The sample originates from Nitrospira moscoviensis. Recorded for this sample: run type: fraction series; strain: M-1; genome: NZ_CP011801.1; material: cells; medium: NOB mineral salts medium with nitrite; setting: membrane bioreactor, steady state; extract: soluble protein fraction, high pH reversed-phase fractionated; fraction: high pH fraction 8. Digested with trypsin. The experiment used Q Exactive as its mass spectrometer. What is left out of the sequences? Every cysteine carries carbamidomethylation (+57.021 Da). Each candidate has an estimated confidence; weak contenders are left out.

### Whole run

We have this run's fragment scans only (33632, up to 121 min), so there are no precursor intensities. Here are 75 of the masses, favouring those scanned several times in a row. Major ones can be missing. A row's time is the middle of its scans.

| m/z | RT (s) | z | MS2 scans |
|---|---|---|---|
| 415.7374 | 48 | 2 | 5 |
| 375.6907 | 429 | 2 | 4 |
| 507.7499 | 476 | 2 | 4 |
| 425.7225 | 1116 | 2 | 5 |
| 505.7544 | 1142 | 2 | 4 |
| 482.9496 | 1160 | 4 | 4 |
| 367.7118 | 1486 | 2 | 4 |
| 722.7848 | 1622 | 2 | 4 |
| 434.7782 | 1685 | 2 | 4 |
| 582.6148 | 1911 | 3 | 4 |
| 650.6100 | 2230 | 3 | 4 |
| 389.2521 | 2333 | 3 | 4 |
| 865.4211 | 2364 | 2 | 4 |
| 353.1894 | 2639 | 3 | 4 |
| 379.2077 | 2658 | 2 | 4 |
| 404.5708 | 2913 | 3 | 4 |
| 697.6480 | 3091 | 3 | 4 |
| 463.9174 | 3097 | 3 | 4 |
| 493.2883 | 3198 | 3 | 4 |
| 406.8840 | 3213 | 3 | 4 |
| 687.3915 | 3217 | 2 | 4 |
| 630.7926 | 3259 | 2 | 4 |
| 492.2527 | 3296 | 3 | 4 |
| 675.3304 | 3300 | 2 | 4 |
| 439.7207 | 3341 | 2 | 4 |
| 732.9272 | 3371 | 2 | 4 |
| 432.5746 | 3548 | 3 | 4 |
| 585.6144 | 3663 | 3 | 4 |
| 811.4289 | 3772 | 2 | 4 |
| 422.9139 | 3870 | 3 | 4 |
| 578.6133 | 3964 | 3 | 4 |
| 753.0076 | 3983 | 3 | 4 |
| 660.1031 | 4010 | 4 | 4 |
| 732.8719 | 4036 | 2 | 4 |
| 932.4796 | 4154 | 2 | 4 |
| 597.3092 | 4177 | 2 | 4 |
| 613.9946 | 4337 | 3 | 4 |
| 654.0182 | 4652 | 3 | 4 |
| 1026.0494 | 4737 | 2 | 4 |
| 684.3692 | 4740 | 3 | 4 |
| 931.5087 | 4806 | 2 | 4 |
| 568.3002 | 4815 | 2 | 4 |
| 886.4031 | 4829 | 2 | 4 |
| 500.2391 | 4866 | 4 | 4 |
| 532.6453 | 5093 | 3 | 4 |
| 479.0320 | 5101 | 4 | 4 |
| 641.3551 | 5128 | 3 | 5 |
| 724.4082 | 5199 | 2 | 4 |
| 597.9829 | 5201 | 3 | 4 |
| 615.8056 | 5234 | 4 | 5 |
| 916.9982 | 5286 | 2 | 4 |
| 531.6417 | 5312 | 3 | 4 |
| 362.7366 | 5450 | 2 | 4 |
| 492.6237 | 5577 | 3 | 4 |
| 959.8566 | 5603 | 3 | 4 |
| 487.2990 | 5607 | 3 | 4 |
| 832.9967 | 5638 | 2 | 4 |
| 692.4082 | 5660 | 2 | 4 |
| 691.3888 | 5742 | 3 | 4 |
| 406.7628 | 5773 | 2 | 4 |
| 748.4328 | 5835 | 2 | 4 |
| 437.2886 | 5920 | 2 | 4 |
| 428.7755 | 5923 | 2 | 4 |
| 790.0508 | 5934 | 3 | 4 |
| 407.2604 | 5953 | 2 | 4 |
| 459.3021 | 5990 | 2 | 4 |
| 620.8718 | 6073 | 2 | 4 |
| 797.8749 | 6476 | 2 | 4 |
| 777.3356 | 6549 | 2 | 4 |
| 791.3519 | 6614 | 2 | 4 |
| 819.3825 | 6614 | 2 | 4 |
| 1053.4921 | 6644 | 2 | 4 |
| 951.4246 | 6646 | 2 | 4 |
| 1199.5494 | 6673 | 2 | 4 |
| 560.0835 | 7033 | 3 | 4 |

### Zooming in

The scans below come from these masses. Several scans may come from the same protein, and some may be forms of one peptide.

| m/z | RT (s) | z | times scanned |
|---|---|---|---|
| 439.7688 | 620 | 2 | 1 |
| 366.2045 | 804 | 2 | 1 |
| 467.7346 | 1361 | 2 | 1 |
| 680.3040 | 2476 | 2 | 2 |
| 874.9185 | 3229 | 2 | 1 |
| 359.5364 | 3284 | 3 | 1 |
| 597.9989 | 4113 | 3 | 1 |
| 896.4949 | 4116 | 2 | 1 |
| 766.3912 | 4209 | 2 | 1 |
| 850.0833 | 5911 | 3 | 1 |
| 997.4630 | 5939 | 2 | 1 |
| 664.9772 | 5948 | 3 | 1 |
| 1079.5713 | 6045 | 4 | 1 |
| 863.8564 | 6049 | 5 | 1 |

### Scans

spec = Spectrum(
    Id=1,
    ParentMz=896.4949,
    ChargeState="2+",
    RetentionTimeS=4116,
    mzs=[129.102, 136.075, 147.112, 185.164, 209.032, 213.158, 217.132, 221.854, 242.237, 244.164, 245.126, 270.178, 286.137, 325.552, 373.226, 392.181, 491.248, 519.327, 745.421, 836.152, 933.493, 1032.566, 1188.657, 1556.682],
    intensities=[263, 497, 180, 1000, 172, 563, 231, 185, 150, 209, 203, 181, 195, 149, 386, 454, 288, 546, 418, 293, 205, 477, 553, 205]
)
Proposed peptide: VLYDIGVVSTPEPFKK
Match confidence: secure
From: Leucine--tRNA ligase (leuS, A0A0K2GJ43)
Assignments: {"147.112": "y1 +K", "519.327": "y4 +PFK", "745.421": "y6 +PE", "933.493": "y8 +ST", "1032.566": "y9 +V", "1188.657": "y11 +GV", "213.158": "b2 +VL", "491.248": "b4 +YD", "129.102": "y1-H2O", "185.164": "a2", "217.132": "int. PF-CO", "245.126": "int. PF", "270.178": "int. IGV", "286.137": "int. DIG", "392.181": "int. LYD", "136.075": "immonium Y"}

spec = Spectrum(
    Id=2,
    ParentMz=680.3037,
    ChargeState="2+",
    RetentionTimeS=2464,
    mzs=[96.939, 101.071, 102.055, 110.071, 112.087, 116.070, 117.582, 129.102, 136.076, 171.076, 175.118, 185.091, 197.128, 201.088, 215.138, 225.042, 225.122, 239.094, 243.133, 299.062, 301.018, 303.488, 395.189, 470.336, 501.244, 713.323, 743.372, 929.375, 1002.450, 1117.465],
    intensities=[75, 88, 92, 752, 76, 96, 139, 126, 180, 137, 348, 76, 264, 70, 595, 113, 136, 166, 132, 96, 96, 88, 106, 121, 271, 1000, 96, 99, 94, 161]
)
Proposed peptide: ELSTTDPDYYR
Match confidence: probable
From: Leucine--tRNA ligase (leuS, A0A0K2GJ43)
Assignments: {"175.118": "y1 +R", "501.244": "y3 +YY", "713.323": "y5 +PD", "1117.465": "y9", "243.133": "b2 +EL", "225.122": "b2-H2O", "102.055": "a1", "215.138": "a2", "112.087": "immonium R-NH3", "136.076": "immonium Y"}

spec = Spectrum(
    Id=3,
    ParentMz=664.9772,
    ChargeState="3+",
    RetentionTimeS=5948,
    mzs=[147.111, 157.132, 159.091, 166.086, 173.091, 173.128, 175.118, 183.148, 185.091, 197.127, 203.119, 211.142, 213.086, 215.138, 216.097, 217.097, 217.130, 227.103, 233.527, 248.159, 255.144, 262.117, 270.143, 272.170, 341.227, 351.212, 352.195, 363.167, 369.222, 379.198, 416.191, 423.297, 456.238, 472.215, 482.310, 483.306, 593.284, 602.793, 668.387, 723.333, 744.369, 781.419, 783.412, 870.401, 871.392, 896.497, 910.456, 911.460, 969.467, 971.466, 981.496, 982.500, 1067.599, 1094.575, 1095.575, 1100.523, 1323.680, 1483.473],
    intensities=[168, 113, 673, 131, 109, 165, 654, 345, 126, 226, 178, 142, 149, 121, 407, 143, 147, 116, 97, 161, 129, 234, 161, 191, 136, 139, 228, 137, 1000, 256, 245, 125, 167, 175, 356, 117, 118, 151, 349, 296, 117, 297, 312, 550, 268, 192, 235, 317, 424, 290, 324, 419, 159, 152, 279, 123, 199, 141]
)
Proposed peptide: FNTAISQMMVFTNEMTK
Match confidence: secure
From: Leucine--tRNA ligase (leuS, A0A0K2GJ43)
Assignments: {"147.111": "y1 +K", "248.159": "y2 +T", "379.198": "y3 +M", "723.333": "y6 +TNE", "870.401": "y7 +F", "969.467": "y8 +V", "1100.523": "y9 +M", "262.117": "b2 +FN", "363.167": "b3 +T", "416.191": "b4-H2O", "744.369": "b7-H2O"}
Likely co-fragmented peptide: ALRPDIDEALLDWLPPR (3+), giving y1 175.118, y2 272.170, b3 341.227, y3 369.222, y4 482.310, y5 668.387, b7 781.419, y6 783.412, y7 896.497, b8 910.456, b9 981.496, b10 1094.575

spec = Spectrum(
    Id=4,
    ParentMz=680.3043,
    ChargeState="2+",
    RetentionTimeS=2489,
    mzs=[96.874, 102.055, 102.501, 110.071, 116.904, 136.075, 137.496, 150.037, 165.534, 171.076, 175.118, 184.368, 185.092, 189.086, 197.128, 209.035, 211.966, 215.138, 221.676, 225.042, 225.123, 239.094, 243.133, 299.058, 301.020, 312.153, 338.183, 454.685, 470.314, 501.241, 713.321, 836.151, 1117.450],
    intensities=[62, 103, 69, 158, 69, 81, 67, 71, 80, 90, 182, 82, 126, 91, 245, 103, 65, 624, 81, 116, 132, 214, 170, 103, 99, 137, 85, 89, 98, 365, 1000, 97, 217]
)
Same precursor as scan 2 and at about the same time. The peaks in common include that scan's b2, y1, y3 and y5.
Proposed peptide: ELSTTDPDYYR
Match confidence: secure
From: Leucine--tRNA ligase (leuS, A0A0K2GJ43)
Assignments: {"175.118": "y1 +R", "338.183": "y2 +Y", "501.241": "y3 +Y", "713.321": "y5 +PD", "243.133": "b2 +EL", "225.123": "b2-H2O", "312.153": "b3-H2O", "102.055": "a1", "215.138": "a2", "171.076": "int. ST-H2O", "189.086": "int. ST", "136.075": "immonium Y"}

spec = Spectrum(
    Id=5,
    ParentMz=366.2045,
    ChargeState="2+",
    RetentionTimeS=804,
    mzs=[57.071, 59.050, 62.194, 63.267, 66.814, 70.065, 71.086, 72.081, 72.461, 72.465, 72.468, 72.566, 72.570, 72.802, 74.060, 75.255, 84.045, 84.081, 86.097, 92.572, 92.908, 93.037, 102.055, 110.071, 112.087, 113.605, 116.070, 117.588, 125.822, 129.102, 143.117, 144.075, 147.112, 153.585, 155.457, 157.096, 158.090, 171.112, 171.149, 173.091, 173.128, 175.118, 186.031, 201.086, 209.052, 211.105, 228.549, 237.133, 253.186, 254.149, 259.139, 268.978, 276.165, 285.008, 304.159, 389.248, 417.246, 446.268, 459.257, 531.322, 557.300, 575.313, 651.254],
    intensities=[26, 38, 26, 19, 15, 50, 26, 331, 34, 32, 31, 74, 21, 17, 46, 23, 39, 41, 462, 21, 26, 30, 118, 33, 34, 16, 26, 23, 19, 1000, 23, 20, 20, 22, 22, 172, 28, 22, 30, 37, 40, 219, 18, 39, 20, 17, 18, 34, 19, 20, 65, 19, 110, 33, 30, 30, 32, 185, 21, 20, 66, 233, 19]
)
Proposed peptide: GVEGITR
Match confidence: secure
From: Leucine--tRNA ligase (leuS, A0A0K2GJ43)
Assignments: {"175.118": "y1 +R", "276.165": "y2 +T", "389.248": "y3 +I", "446.268": "y4 +G", "575.313": "y5 +E", "157.096": "b2 +GV", "158.090": "y1-NH3", "259.139": "y2-NH3", "129.102": "a2", "143.117": "int. GI-CO", "171.112": "int. GI", "72.081": "immonium V", "74.060": "immonium T", "84.045": "immonium E-H2O", "86.097": "immonium L/I", "102.055": "immonium E", "112.087": "immonium R-NH3"}

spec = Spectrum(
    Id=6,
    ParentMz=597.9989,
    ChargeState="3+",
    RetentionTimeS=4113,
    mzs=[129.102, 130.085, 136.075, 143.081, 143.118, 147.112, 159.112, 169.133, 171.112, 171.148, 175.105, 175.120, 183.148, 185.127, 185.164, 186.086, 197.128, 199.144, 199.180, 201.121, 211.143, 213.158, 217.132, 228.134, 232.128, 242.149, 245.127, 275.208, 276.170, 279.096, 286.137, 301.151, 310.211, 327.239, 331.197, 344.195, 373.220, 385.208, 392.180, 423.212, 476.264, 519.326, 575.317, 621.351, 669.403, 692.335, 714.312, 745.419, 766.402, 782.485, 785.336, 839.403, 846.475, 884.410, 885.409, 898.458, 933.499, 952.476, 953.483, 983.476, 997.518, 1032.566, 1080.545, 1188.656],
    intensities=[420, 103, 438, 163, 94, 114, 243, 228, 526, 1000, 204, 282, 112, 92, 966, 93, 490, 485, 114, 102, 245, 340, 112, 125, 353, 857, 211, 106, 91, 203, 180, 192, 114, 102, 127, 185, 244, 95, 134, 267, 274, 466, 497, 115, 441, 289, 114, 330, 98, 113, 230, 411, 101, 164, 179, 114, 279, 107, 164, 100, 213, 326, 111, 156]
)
Same neutral mass as scan 1, at another charge and at about the same time. Shared peaks include scan 1's b2, y1, y4, y6, y8, y9 and y11.
Proposed peptide: VLYDIGVVSTPEPFKK
Match confidence: secure
From: Leucine--tRNA ligase (leuS, A0A0K2GJ43)
Assignments: {"147.112": "y1 +K", "275.208": "y2 +K", "519.326": "y4 +PF", "745.419": "y6 +PE", "846.475": "y7 +T", "933.499": "y8 +S", "1032.566": "y9 +V", "1188.656": "y11 +GV", "213.158": "b2 +VL", "129.102": "y1-H2O", "130.085": "y1-NH3", "185.164": "a2", "286.137": "int. DIG", "373.220": "int. PFK", "385.208": "int. DIGV", "392.180": "int. LYD", "136.075": "immonium Y"}
Likely co-fragmented peptide: LGALFTDAMVR (2+), giving b2 171.112, y1 175.120, b3 242.149, y4 476.264, y6 692.335, y7 839.403, y10 1080.545

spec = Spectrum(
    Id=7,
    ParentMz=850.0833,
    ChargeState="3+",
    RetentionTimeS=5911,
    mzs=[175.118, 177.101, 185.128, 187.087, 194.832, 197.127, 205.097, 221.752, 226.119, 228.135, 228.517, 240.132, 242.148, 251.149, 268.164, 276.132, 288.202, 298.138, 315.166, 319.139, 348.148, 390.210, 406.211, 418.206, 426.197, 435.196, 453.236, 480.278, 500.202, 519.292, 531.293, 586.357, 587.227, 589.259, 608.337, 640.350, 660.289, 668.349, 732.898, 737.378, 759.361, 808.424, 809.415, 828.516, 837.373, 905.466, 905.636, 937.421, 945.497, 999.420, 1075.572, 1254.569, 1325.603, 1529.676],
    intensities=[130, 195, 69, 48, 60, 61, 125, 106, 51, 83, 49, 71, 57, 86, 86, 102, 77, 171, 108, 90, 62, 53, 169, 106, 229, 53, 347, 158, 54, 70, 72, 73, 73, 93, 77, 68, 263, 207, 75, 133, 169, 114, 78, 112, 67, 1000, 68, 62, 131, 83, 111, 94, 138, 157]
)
Proposed peptide: GFNVLHPMGWDAFGLPAEQYAVK at M+1
Match confidence: secure
From: Leucine--tRNA ligase (leuS, A0A0K2GJ43)
Assignments: {"480.278": "y4", "608.337": "y5 +Q", "737.378": "y6 +E", "808.424": "y7 +A", "905.466": "y8 +P", "453.236": "y8 2+", "1075.572": "y10 +GL", "205.097": "b2 +GF", "319.139": "b3 +N", "418.206": "b4 +V", "531.293": "b5 +L", "668.349": "b6 +H", "1254.569": "b11", "1325.603": "b12 +A", "1529.676": "b14 +FG", "187.087": "b2-H2O", "177.101": "a2", "390.210": "a4", "640.350": "a6", "251.149": "int. LH", "268.164": "int. GLP", "276.132": "int. AFG", "298.138": "int. PAE", "426.197": "int. PAEQ", "587.227": "int. PMGWD", "589.259": "int. PAEQY"}

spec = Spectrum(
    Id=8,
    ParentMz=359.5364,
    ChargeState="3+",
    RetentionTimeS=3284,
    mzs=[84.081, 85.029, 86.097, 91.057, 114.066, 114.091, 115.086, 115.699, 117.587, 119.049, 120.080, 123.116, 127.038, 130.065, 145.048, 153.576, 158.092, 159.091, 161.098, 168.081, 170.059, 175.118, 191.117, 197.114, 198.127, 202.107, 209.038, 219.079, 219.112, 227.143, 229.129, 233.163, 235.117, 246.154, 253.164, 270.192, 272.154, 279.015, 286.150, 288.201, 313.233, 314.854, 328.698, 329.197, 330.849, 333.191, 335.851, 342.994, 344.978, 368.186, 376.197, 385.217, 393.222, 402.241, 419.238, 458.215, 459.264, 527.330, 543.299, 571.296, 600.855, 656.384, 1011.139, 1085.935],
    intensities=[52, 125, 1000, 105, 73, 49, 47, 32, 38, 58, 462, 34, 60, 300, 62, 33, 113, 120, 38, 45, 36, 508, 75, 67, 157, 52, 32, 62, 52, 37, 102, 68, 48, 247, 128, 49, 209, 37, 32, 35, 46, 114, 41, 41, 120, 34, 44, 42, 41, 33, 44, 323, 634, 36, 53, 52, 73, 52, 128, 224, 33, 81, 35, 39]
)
Proposed peptide: LRDWLFAR
Match confidence: secure
From: Leucine--tRNA ligase (leuS, A0A0K2GJ43)
Assignments: {"175.118": "y1 +R", "246.154": "y2 +A", "393.222": "y3 +F", "197.114": "y3 2+", "270.192": "b2 +LR", "385.217": "b3 +D", "571.296": "b4 +W", "286.150": "b4 2+", "158.092": "y1-NH3", "229.129": "y2-NH3", "376.197": "y3-NH3", "253.164": "b2-NH3", "368.186": "b3-NH3", "543.299": "a4", "191.117": "int. FA-CO", "219.112": "int. FA", "458.215": "int. RDW", "86.097": "immonium L/I", "120.080": "immonium F", "159.091": "immonium W"}

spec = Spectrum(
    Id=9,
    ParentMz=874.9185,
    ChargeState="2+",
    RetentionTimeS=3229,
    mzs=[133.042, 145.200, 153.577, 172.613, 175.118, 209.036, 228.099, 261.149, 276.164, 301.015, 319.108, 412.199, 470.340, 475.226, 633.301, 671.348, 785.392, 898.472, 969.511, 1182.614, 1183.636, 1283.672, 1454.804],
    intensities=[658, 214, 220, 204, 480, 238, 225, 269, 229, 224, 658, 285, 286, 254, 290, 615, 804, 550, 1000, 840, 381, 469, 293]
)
Proposed peptide: TGCFTGGVAINPVNGER
Match confidence: secure
From: Leucine--tRNA ligase (leuS, A0A0K2GJ43)
Assignments: {"175.118": "y1 +R", "475.226": "y4 +NGE", "671.348": "y6 +PV", "785.392": "y7 +N", "898.472": "y8 +I", "969.511": "y9 +A", "1182.614": "y12 +GGV", "1283.672": "y13 +T", "319.108": "b3 +TGC", "133.042": "immonium C(cam)"}

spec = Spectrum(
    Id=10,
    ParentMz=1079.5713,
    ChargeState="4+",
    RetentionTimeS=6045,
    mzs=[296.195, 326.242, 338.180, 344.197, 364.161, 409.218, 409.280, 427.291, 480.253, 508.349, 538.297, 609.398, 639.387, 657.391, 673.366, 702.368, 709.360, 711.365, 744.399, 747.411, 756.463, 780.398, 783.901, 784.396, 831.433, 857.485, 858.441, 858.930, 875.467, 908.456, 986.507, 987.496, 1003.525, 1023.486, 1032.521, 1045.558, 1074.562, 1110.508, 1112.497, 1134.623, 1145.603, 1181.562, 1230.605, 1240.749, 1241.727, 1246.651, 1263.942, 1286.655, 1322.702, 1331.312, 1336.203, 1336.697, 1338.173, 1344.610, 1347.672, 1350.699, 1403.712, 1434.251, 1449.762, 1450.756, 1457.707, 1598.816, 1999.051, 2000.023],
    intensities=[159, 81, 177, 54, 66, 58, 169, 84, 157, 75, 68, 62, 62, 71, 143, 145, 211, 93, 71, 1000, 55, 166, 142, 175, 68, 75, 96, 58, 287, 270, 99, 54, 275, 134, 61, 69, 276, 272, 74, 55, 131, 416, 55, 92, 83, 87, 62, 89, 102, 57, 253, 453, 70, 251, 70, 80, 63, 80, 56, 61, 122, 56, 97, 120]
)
Proposed peptide: IFTTRPDTLFGATYMVLAPEHPLVPVVTTAAQQPAVAAYR at M+2
Match confidence: probable
From: Leucine--tRNA ligase (leuS, A0A0K2GJ43)
Assignments: {"338.180": "y2 +YR", "409.218": "y3 +A", "480.253": "y4 +A", "747.411": "y7 +PAV", "875.467": "y8 +Q", "1003.525": "y9 +Q", "1074.562": "y10 +A", "1145.603": "y11 +A", "1246.651": "y12 +T", "1347.672": "y13 +T", "831.433": "b7", "1045.558": "b9 +TL", "711.365": "b13 2+", "1999.051": "b18", "1286.655": "b23 2+", "1336.203": "b24 2+ +V", "1434.251": "b26 2+ +PV", "858.441": "y8-NH3", "986.507": "y9-NH3", "344.197": "b3-H2O", "1403.712": "b13-H2O", "702.368": "b13-H2O 2+", "783.901": "b14-H2O 2+", "784.396": "b14-NH3 2+", "296.195": "int. VPV", "364.161": "int. PEH", "409.280": "int. LVPV", "673.366": "int. PEHPLV", "1336.697": "b24 2+ iso1"}

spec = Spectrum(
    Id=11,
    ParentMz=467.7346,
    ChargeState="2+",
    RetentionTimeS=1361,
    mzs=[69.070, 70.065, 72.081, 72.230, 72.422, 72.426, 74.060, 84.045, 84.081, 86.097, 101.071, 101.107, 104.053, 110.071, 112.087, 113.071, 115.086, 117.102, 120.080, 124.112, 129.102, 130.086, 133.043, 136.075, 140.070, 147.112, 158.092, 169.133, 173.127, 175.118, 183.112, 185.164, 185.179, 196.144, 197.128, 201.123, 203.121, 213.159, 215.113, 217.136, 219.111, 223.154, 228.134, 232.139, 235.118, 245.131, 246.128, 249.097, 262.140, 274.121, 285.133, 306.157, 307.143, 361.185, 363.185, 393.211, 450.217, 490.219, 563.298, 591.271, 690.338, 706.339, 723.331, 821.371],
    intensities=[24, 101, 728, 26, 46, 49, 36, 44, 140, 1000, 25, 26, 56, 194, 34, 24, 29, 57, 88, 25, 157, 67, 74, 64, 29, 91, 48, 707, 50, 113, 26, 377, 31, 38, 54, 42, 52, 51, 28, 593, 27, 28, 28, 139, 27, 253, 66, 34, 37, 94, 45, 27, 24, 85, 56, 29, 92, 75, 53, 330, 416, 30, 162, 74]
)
Proposed peptide: LMVTEEGR
Match confidence: secure
From: Leucine--tRNA ligase (leuS, A0A0K2GJ43)
Assignments: {"175.118": "y1 +R", "232.139": "y2 +G", "361.185": "y3 +E", "490.219": "y4 +E", "591.271": "y5 +T", "690.338": "y6 +V", "821.371": "y7 +M", "245.131": "b2 +LM", "158.092": "y1-NH3", "215.113": "y2-NH3", "217.136": "a2", "173.127": "int. VT-CO", "183.112": "int. VT-H2O", "201.123": "int. VT", "72.081": "immonium V", "74.060": "immonium T", "84.045": "immonium E-H2O", "86.097": "immonium L/I", "104.053": "immonium M", "112.087": "immonium R-NH3"}

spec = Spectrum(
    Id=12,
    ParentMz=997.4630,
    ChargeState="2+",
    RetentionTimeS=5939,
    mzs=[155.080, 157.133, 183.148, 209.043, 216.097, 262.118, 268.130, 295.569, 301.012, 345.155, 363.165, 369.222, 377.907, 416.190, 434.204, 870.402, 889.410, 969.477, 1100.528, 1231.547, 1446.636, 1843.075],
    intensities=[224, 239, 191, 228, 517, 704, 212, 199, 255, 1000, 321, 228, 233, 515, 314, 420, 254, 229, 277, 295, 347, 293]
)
Proposed peptide: FNTAISQMMVFTNEMTK at M+1
Match confidence: secure
From: Leucine--tRNA ligase (leuS, A0A0K2GJ43)
Assignments: {"870.402": "y7", "969.477": "y8 +V", "1231.547": "y10 +MM", "1446.636": "y12 +SQ", "262.118": "b2 +FN", "363.165": "b3 +T", "434.204": "b4 +A", "345.155": "b3-H2O", "416.190": "b4-H2O", "216.097": "int. NT"}

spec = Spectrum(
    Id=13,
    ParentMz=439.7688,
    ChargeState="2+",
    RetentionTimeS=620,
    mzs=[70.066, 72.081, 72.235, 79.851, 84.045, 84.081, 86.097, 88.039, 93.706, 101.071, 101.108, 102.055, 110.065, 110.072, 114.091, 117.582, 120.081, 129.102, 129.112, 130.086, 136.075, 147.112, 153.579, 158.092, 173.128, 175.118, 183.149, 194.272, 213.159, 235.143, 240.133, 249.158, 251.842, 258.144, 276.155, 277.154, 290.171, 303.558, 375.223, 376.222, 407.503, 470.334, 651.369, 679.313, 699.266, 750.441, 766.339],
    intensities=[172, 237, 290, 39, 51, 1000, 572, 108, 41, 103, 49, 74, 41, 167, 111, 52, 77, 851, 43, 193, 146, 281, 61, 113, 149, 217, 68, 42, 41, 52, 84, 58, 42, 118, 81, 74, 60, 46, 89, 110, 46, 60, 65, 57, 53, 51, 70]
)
Proposed peptide: KVIYVEK
Match confidence: secure
From: Leucine--tRNA ligase (leuS, A0A0K2GJ43)
Assignments: {"147.112": "y1 +K", "276.155": "y2 +E", "375.223": "y3 +V", "651.369": "y5 +IY", "750.441": "y6 +V", "129.102": "y1-H2O", "130.086": "y1-NH3", "258.144": "y2-H2O", "101.108": "a1", "376.222": "int. VIY", "72.081": "immonium V", "84.045": "immonium E-H2O", "84.081": "immonium K-NH3", "86.097": "immonium L/I", "102.055": "immonium E", "136.075": "immonium Y"}

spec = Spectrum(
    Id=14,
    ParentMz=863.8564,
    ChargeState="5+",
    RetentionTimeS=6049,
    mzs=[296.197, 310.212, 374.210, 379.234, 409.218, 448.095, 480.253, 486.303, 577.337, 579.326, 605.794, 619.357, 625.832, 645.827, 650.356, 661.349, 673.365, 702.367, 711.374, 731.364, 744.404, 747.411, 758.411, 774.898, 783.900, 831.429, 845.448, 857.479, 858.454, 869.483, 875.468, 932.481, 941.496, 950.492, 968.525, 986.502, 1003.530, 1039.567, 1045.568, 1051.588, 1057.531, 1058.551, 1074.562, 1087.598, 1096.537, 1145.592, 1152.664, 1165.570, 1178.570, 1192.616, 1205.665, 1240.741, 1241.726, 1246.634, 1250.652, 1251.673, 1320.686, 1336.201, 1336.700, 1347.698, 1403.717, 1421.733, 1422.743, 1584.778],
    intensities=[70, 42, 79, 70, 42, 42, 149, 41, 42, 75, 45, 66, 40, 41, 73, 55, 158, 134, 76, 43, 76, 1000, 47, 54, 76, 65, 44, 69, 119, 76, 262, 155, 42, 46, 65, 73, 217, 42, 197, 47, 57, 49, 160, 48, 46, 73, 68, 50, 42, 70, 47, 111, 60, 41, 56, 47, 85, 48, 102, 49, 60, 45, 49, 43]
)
Proposed peptide: IFTTRPDTLFGATYMVLAPEHPLVPVVTTAAQQPAVAAYR at M+2
Match confidence: secure
From: Leucine--tRNA ligase (leuS, A0A0K2GJ43)
Assignments: {"409.218": "y3 +AYR", "480.253": "y4 +A", "579.326": "y5 +V", "650.356": "y6 +A", "747.411": "y7 +P", "374.210": "y7 2+", "875.468": "y8 +Q", "1003.530": "y9 +Q", "1074.562": "y10 +A", "1145.592": "y11 +A", "1246.634": "y12 +T", "1347.698": "y13 +T", "619.357": "b5", "831.429": "b7 +PD", "932.481": "b8 +T", "1045.568": "b9 +L", "1192.616": "b10 +F", "1320.686": "b12 +GA", "1421.733": "b13 +T", "711.374": "b13 2+", "1584.778": "b14 +Y", "1336.201": "b24 2+", "858.454": "y8-NH3", "986.502": "y9-NH3", "1057.531": "y10-NH3", "1403.717": "b13-H2O", "702.367": "b13-H2O 2+", "783.900": "b14-H2O 2+", "296.197": "int. VPV", "310.212": "int. PLV", "673.365": "int. PEHPLV", "1336.700": "b24 2+ iso1", "1422.743": "b13 iso1"}

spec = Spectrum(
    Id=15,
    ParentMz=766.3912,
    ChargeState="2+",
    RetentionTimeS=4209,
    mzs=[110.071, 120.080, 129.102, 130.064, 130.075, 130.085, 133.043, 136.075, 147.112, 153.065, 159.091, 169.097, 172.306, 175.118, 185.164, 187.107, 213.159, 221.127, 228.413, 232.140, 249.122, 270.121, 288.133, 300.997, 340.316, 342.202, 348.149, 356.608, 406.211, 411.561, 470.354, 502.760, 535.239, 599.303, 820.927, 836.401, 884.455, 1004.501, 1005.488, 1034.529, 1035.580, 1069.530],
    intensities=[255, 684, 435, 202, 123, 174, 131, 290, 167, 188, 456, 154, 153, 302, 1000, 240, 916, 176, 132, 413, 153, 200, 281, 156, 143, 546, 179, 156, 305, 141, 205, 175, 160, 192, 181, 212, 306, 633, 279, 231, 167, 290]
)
Proposed peptide: LVEWPASTLEMQK
Match confidence: secure
From: Leucine--tRNA ligase (leuS, A0A0K2GJ43)
Assignments: {"147.112": "y1 +K", "406.211": "y3 +MQ", "1004.501": "y9", "502.760": "y9 2+", "213.159": "b2 +LV", "342.202": "b3 +E", "884.455": "b8", "129.102": "y1-H2O", "130.085": "y1-NH3", "185.164": "a2", "599.303": "int. PASTLE", "159.091": "immonium W"}

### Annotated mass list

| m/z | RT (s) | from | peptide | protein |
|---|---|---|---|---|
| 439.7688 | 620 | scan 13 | KVIYVEK | leuS |
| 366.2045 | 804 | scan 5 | GVEGITR | leuS |
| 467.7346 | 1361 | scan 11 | LMVTEEGR | leuS |
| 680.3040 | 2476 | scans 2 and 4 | ELSTTDPDYYR | leuS |
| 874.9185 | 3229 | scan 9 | TGCFTGGVAINPVNGER | leuS |
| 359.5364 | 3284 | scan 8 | LRDWLFAR | leuS |
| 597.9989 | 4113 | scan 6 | VLYDIGVVSTPEPFKK | leuS |
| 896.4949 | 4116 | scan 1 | VLYDIGVVSTPEPFKK | leuS |
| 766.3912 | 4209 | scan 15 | LVEWPASTLEMQK | leuS |
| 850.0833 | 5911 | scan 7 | GFNVLHPMGWDAFGLPAEQYAVK at M+1 | leuS |
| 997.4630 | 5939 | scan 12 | FNTAISQMMVFTNEMTK at M+1 | leuS |
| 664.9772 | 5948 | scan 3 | FNTAISQMMVFTNEMTK | leuS |
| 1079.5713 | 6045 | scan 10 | IFTTRPDTLFGATYMVLAPEHPLVPVVTTAAQQPAVAAYR at M+2 | leuS |
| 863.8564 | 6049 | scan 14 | IFTTRPDTLFGATYMVLAPEHPLVPVVTTAAQQPAVAAYR at M+2 | leuS |

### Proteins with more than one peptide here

- Scans 1, 2, 3, 4, 5, 6, 7, 8, 9, 10, 11, 12, 13, 14 and 15: 11 peptides of Leucine--tRNA ligase (leuS, A0A0K2GJ43). These scans cover residues 71-93, 125-135, 209-221, 245-284, 303-319, 422-429, 556-571, 628-634, 642-649, 683-699 and 798-804 of its 811 residues.